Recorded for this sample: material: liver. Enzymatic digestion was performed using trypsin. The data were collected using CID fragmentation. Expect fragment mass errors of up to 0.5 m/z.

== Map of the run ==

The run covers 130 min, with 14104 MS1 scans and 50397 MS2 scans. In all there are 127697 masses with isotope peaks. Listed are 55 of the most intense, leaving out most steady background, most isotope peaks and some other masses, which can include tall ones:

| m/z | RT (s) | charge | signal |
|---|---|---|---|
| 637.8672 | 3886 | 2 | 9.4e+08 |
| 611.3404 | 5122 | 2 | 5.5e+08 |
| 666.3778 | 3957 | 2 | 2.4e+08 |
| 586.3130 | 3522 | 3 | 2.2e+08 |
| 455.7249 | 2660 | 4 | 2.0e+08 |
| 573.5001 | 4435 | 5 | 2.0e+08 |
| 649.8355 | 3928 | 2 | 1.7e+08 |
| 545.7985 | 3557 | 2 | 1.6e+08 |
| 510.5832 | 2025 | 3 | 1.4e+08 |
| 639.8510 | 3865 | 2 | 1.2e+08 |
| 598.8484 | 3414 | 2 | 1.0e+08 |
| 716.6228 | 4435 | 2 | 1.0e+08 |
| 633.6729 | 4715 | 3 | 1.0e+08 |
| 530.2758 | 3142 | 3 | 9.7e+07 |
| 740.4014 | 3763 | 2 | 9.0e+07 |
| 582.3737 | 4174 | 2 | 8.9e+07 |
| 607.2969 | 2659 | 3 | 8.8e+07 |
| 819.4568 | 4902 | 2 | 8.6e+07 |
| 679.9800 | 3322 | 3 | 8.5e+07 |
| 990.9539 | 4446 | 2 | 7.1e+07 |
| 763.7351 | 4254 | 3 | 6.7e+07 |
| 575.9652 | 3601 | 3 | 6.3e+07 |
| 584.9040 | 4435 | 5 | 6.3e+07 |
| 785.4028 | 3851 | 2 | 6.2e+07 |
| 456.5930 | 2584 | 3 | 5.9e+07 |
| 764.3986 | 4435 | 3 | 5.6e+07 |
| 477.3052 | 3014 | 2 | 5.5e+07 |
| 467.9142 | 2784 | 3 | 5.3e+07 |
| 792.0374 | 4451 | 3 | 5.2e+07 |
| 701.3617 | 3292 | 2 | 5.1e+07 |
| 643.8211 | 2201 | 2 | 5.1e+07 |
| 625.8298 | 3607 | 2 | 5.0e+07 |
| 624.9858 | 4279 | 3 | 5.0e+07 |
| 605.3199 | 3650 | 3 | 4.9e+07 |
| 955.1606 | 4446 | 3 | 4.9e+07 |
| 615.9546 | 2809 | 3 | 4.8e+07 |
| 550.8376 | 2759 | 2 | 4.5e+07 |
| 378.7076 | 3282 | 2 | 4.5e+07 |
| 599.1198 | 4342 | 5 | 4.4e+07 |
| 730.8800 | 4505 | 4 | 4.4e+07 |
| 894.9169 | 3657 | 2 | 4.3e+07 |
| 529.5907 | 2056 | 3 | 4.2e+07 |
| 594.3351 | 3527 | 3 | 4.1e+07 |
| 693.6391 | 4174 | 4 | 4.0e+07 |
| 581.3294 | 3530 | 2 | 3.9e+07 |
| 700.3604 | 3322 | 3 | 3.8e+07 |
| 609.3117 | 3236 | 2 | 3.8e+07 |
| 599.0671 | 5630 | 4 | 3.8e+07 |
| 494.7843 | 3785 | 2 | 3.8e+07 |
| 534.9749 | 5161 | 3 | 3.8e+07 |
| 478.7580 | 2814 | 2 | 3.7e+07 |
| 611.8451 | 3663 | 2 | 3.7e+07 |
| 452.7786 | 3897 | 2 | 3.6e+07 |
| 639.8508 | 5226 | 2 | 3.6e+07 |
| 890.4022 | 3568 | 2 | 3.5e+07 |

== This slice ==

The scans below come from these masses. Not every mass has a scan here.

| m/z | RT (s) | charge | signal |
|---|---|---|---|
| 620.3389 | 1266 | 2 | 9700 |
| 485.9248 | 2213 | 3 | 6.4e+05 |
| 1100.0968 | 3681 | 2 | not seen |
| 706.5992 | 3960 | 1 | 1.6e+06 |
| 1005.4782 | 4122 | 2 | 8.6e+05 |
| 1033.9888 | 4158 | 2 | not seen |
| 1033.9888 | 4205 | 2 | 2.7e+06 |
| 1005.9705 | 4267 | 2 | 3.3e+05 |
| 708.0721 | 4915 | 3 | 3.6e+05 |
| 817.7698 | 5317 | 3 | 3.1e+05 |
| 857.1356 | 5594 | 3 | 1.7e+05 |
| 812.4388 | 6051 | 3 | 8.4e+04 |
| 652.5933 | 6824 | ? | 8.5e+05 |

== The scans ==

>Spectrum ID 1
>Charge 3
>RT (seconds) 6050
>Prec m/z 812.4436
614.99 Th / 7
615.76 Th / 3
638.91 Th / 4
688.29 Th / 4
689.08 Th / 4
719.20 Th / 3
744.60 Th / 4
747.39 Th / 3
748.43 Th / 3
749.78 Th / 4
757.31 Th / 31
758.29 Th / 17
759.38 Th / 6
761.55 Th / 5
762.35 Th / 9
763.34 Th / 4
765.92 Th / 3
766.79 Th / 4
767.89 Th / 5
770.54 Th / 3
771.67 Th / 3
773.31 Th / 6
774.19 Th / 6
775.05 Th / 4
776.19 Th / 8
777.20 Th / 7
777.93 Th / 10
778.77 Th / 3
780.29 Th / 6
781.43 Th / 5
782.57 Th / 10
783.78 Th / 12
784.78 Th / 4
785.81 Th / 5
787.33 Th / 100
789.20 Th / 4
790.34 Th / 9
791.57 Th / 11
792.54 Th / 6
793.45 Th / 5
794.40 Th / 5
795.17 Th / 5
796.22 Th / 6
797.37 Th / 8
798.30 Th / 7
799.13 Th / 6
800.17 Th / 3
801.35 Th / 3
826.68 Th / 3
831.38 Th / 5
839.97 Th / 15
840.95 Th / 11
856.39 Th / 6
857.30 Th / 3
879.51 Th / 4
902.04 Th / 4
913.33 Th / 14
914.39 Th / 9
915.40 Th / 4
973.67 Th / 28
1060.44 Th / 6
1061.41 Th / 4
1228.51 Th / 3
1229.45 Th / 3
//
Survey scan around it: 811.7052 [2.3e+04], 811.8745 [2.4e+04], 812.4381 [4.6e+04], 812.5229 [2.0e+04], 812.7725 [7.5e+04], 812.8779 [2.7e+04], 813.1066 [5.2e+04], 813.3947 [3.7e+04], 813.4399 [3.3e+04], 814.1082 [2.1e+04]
Candidate peptides:
* KDLFQDLMADVVFGVPSVIVSR (prob. 0.90)
Matched peaks: b6 (747.39), y7 (757.31), y7 13C (758.29), b13²⁺ (762.35), b14²⁺ (790.34), b15²⁺ (839.97), y8 (856.39), y8 13C (857.30), y9 (913.33), y9 13C (914.39), y10 (1060.44), y10 13C (1061.41)

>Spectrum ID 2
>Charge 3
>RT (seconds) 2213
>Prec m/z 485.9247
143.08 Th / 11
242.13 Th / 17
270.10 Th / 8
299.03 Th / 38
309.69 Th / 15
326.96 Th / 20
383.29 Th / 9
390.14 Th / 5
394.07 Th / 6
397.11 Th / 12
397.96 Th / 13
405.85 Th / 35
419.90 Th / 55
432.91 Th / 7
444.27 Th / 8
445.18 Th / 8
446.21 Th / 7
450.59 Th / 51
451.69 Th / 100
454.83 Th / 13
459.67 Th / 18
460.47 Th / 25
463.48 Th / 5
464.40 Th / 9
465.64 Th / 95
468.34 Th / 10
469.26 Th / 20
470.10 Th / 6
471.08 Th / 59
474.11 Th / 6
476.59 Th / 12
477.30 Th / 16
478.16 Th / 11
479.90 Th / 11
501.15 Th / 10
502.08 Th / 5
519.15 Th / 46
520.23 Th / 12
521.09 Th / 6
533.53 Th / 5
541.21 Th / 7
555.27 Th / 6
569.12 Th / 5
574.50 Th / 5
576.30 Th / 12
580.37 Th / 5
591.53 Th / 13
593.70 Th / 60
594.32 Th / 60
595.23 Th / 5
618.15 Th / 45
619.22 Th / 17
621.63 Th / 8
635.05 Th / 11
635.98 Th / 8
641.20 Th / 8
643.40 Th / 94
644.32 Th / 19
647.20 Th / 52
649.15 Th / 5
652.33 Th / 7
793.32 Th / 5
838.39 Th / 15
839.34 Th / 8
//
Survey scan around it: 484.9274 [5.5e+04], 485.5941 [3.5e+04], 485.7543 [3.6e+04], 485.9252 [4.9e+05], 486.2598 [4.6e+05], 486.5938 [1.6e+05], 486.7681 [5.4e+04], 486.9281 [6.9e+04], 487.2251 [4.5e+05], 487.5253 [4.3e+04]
Candidate peptides:
* [+57.0215]-IVREPWVEQDK (prob. 0.75)
Matched peaks: a1 (143.08), a2 (242.13), b2 (270.10), y5²⁺ (309.69), b5²⁺ (326.96), y3 (390.14), b6²⁺ (419.90), y7²⁺ (451.69), b7²⁺ (469.26), parent-H2O³⁺ (479.90), y4-H2O (501.15), y4 (519.15), y4 13C (520.23), b4 (555.27), y9²⁺ (593.70), y5 (618.15), y5 13C (619.22), y10²⁺ (643.40), b5 (652.33), b6 (838.39), b6 13C (839.34)

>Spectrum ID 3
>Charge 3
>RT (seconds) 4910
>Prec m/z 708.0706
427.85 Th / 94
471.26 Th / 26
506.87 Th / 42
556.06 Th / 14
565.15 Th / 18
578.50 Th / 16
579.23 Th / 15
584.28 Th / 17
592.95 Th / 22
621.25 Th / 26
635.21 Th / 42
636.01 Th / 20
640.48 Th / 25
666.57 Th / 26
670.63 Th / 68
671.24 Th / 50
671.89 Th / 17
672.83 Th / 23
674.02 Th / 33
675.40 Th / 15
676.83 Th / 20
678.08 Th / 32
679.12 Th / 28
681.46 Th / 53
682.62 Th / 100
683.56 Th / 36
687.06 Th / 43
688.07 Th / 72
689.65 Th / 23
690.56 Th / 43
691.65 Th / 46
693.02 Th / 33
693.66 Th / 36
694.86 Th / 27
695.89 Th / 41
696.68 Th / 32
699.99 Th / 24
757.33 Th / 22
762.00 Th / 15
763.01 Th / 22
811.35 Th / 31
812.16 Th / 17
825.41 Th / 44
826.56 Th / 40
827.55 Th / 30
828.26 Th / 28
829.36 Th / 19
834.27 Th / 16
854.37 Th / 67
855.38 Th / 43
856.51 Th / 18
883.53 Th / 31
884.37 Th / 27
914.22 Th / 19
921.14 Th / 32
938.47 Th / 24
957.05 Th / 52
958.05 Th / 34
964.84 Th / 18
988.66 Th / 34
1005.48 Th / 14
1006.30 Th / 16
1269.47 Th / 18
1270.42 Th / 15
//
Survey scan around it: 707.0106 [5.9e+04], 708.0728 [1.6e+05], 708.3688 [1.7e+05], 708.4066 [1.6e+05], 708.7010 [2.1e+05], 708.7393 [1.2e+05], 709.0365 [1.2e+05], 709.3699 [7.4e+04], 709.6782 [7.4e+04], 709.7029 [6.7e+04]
Candidate peptides:
* [+57.0215]-HSLAFASGLAATITITHLLK (prob. 0.70)
* H[+57.0215]SLAFASGLAATITITHLLK (prob. 0.20)
Too few site-determining ions to place the modification firmly.
Matched peaks (first sequence): b9²⁺ (471.26), b10²⁺ (506.87), y10²⁺ (556.06), b12²⁺ (592.95), b13-H2O²⁺ (640.48), y13²⁺ (676.83), b14²⁺ (699.99), y7 (825.41), b8 (828.26), b8 13C (829.36), y18²⁺ (921.14), y8 (938.47), y19²⁺ (964.84), b19²⁺ (988.66)

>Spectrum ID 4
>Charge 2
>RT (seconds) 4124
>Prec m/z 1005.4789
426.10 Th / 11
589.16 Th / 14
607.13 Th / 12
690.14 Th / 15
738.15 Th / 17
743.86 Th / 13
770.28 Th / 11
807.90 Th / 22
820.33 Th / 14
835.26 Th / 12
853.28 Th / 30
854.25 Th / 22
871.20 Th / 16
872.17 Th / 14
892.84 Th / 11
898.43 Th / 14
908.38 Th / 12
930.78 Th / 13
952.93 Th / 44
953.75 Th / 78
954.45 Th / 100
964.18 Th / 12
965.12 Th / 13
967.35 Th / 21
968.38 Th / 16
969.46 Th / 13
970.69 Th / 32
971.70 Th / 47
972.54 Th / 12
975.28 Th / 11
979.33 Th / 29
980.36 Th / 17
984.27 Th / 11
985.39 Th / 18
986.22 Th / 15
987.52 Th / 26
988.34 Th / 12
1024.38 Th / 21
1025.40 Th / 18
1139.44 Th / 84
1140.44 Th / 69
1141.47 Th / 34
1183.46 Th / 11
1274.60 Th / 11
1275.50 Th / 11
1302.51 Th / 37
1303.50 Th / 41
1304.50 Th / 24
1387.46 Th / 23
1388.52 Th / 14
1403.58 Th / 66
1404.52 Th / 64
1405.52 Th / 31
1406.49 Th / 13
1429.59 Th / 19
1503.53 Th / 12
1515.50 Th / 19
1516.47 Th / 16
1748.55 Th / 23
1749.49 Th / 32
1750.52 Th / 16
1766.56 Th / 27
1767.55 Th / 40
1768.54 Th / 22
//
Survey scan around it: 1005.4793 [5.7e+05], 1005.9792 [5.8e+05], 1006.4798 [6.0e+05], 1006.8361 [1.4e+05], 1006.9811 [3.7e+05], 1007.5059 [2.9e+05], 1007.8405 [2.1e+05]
Candidate peptides:
* AGEYSVTYDGFNTFTIPK (prob. 0.99)
Matched peaks: b6-H2O (589.16), b6 (607.13), b7-H2O (690.14), y7 (820.33), b8-H2O (853.28), b8 (871.20), y8 (967.35), y8 13C (968.38), y9 (1024.38), y10 (1139.44), y10 13C (1140.44), y11 (1302.51), b13-H2O (1387.46), b13-H2O 13C (1388.52), y12 (1403.58), y12 13C (1404.52), b16 (1766.56)

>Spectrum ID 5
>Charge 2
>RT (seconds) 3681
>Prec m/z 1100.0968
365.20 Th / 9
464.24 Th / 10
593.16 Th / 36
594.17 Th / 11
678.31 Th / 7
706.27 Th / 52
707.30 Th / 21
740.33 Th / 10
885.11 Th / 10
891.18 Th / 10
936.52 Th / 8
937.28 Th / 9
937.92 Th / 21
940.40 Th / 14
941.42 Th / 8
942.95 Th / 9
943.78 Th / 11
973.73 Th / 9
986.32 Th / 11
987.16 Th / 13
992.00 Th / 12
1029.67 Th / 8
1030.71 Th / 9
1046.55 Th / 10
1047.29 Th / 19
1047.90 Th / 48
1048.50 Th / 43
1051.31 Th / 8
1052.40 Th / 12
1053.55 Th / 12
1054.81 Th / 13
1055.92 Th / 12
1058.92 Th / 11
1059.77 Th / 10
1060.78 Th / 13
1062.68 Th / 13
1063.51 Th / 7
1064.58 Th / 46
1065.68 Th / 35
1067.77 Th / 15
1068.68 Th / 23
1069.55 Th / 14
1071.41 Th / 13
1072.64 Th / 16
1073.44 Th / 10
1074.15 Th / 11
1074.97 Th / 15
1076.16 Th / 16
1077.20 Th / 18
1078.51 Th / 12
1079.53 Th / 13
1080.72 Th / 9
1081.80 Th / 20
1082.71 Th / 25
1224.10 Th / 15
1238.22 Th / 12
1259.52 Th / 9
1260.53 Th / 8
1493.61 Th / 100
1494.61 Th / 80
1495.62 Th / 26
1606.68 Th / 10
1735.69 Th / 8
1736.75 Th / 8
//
Candidate peptides:
* [+57.0215]-GIHVEIPGAQAESLGPLQVAR (prob. 0.25)
* GIH[+57.0215]VEIPGAQAESLGPLQVAR (prob. 0.10)
Too few site-determining ions to place the modification firmly.
Matched peaks (first sequence): b3 (365.20), b4 (464.24), b5 (593.16), b5 13C (594.17), a6 (678.31), b6 (706.27), b6 13C (707.30), y7 (740.33), y9 (940.40), y9 13C (941.42), y19²⁺ (986.32), b12 (1259.52), b12 13C (1260.53), y15 (1493.61), y15 13C (1494.61), y16 (1606.68), y17 (1735.69), y17 13C (1736.75)

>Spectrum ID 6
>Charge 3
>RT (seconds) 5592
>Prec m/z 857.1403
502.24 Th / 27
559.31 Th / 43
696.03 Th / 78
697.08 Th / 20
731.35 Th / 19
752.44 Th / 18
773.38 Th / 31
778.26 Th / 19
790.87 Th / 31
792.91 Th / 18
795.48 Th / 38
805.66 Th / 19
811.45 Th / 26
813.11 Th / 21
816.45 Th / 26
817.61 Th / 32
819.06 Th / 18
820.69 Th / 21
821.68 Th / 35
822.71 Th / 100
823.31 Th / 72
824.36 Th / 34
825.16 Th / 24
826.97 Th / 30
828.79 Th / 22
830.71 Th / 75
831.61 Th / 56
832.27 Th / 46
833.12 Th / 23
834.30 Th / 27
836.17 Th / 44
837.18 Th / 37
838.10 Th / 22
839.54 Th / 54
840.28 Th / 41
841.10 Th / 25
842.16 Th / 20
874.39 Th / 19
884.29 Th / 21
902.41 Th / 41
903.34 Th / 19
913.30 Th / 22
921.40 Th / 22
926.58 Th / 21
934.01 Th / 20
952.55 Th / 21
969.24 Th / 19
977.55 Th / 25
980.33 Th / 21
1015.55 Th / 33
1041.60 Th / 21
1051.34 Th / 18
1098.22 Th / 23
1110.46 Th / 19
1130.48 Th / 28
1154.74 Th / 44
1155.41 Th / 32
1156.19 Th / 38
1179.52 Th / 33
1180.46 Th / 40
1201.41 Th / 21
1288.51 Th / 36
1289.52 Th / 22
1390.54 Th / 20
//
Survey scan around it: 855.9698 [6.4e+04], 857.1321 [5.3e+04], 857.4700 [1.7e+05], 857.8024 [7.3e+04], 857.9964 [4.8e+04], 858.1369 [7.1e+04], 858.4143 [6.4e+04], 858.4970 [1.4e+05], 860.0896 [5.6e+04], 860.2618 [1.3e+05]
Candidate peptides:
* KVPTANLENVLPLAEDFTEILSR (prob. 0.60)
Matched peaks: y12²⁺ (696.03), b14²⁺ (731.35), y13²⁺ (752.44), b15²⁺ (795.48), b17²⁺ (926.58), y17²⁺ or y8 (980.33), b19²⁺ (1041.60), b20²⁺ (1098.22), b21²⁺ (1154.74), b11 (1179.52), y10 (1180.46), y12 (1390.54)

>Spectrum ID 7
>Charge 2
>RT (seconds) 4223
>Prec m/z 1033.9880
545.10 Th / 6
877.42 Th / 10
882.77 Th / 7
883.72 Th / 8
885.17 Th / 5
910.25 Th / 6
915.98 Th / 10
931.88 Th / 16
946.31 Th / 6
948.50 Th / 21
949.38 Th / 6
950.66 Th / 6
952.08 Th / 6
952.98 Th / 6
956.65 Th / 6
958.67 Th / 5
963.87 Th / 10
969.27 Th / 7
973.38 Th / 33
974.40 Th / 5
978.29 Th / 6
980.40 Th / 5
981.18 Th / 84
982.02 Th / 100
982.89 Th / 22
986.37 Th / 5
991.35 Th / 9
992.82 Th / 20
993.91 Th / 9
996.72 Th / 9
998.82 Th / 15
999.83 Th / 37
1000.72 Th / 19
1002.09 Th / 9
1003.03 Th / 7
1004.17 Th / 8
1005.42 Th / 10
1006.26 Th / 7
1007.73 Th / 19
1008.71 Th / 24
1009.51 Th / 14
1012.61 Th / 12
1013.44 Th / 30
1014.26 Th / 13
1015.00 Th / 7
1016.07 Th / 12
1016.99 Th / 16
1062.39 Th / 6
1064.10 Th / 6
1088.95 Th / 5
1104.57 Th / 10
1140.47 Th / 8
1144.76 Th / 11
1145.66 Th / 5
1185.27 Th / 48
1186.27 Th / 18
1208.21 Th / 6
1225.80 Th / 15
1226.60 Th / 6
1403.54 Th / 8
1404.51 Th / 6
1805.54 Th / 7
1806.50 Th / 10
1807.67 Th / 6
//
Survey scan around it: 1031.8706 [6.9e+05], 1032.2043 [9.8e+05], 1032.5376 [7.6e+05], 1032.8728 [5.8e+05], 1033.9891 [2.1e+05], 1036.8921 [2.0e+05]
Candidate peptides: none found

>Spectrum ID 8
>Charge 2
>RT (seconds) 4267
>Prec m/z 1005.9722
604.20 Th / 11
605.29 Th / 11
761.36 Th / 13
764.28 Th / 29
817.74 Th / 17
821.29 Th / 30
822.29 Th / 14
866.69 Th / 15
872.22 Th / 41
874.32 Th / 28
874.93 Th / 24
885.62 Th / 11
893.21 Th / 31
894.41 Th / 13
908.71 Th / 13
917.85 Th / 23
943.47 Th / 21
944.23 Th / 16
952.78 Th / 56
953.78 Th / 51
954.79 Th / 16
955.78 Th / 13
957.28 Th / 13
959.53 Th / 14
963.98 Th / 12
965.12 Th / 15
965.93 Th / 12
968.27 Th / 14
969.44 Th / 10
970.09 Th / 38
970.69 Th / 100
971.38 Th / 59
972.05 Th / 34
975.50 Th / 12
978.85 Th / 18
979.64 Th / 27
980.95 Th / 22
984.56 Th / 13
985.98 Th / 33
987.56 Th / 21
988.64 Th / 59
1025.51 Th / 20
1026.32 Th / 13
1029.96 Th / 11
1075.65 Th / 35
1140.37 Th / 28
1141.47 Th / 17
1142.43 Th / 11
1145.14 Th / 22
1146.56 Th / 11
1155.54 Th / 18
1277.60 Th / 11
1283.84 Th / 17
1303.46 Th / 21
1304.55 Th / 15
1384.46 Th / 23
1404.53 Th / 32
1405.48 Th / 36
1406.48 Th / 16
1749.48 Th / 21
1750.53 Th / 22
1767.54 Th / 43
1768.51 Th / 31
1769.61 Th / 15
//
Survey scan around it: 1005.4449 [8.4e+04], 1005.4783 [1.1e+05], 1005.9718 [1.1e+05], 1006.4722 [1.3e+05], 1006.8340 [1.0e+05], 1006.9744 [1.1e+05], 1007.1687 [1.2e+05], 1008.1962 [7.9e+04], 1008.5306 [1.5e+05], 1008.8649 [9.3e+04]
Candidate peptides:
* AGEYSVTYDGFN[+0.9840]TFTIPK (prob. 0.85)
Matched peaks: y7 (821.29), y7 13C (822.29), y8 or b9-H2O (968.27), y17²⁺ (970.69), y9 (1025.51), y9 13C (1026.32), y10 (1140.37), y10 13C (1141.47), y11 (1303.46), y11 13C (1304.55), y12 (1404.53), b16 (1767.54), b16 13C (1768.51)

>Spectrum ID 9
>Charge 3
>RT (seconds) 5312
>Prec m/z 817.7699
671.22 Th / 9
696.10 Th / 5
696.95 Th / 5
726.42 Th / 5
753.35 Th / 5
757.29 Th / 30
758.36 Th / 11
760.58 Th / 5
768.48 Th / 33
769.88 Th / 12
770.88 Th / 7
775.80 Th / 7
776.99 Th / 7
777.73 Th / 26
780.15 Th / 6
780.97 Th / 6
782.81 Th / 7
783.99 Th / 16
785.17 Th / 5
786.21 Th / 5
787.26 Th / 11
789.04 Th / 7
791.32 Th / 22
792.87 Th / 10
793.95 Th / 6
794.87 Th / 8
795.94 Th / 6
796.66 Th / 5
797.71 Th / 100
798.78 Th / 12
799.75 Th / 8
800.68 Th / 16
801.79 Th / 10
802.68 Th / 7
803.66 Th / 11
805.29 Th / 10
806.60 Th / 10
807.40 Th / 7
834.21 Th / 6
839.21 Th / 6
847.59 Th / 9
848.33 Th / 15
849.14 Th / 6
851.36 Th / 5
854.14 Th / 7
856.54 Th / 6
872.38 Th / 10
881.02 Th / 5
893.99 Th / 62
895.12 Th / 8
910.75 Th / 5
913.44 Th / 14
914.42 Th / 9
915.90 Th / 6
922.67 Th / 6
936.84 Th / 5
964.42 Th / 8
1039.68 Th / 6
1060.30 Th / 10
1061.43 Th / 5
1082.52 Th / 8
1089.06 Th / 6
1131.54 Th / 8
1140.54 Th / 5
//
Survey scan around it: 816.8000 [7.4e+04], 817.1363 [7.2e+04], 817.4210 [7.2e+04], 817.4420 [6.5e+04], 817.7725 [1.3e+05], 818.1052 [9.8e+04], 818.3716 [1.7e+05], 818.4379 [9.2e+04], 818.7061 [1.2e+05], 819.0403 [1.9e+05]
Relative to scan 1, the neutral mass is about 15.98 Da heavier. Recurring here: scan 1's y7, y8 and y9. Shifted by that mass, divided by the ion's charge: that scan's b13²⁺ to 769.88, b15²⁺ to 848.33.
Candidate peptides:
* KDLFQDLM[+15.9949]ADVVFGVPSVIVSR (prob. 0.90)
Matched peaks: y7 (757.29), y7 13C (758.36), b13²⁺ (769.88), b15²⁺ (848.33), y8 (856.54), y9 (913.44), y9 13C (914.42), y10 or b9-H2O (1060.30)

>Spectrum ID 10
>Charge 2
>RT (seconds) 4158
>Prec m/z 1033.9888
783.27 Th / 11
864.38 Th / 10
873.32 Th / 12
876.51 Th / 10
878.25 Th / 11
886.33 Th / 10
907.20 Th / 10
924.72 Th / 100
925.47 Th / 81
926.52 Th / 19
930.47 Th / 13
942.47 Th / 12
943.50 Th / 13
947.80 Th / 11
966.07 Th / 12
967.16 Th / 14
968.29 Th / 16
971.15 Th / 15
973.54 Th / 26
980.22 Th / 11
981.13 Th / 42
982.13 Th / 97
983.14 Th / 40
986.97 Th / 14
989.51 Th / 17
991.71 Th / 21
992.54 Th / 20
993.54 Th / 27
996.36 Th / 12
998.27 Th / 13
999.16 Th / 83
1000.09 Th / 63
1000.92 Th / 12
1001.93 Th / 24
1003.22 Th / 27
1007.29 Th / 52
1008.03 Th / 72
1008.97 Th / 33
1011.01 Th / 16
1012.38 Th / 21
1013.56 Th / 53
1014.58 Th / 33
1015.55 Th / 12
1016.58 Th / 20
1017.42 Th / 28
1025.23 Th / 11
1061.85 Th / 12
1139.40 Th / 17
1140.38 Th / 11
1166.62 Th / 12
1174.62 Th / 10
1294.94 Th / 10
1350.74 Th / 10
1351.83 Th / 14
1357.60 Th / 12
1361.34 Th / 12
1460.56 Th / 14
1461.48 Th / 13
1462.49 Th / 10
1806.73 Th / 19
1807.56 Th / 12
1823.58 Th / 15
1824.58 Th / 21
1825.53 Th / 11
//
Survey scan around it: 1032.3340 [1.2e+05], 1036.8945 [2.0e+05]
Candidate peptides:
* [+57.0215]-AGEYSVTYDGFNTFTIPK (prob. 0.35)
Matched peaks: parent-H2O²⁺ (1025.23), y10 (1139.40), y10 13C (1140.38), b16-NH3 (1806.73), b16-NH3 13C (1807.56)

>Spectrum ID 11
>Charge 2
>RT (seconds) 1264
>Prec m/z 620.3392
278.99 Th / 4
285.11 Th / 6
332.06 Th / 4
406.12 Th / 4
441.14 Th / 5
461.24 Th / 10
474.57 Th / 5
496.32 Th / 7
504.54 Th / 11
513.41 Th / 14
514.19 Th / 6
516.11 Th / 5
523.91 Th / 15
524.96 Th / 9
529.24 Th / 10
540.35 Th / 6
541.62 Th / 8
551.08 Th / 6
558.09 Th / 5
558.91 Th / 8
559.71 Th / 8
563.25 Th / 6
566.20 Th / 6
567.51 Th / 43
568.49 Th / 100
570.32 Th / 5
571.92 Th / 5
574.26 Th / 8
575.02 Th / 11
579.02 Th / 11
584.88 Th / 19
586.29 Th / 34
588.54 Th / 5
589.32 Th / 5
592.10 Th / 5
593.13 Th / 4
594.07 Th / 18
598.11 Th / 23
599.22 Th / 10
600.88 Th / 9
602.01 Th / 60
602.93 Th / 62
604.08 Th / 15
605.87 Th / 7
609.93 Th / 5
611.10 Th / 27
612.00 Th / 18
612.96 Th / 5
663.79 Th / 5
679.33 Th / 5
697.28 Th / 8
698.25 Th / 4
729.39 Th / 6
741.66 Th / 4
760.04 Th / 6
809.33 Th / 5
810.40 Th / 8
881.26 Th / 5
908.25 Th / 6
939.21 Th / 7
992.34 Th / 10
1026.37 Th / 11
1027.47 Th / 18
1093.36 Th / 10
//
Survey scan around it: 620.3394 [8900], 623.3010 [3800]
Candidate peptides:
* [+57.0215]-GVSEIVHEGKK (prob. 0.60)
Matched peaks: y3 (332.06), y4 (461.24), y10²⁺ (563.25), y5 (598.11), y5 13C (599.22), parent-H2O²⁺ (611.10), y6-H2O (679.33), y6 (697.28), y6 13C (698.25), y7 (810.40), b8 (908.25), y9 (1026.37), b10 (1093.36)

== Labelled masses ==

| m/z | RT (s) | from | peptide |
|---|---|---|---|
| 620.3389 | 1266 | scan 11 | [+57.0215]-GVSEIVHEGKK (uncertain) |
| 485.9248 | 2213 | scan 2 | [+57.0215]-IVREPWVEQDK (uncertain) |
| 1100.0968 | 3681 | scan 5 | [+57.0215]-GIHVEIPGAQAESLGPLQVAR (only a guess) |
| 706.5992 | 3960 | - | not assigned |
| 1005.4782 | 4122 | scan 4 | AGEYSVTYDGFNTFTIPK |
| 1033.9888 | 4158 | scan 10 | [+57.0215]-AGEYSVTYDGFNTFTIPK (only a guess) |
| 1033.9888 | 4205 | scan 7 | not assigned |
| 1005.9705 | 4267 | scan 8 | AGEYSVTYDGFN[+0.9840]TFTIPK |
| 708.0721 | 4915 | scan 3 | [+57.0215]-HSLAFASGLAATITITHLLK (site uncertain) |
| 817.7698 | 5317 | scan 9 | KDLFQDLM[+15.9949]ADVVFGVPSVIVSR |
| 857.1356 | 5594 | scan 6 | KVPTANLENVLPLAEDFTEILSR (uncertain) |
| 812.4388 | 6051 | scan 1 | KDLFQDLMADVVFGVPSVIVSR |
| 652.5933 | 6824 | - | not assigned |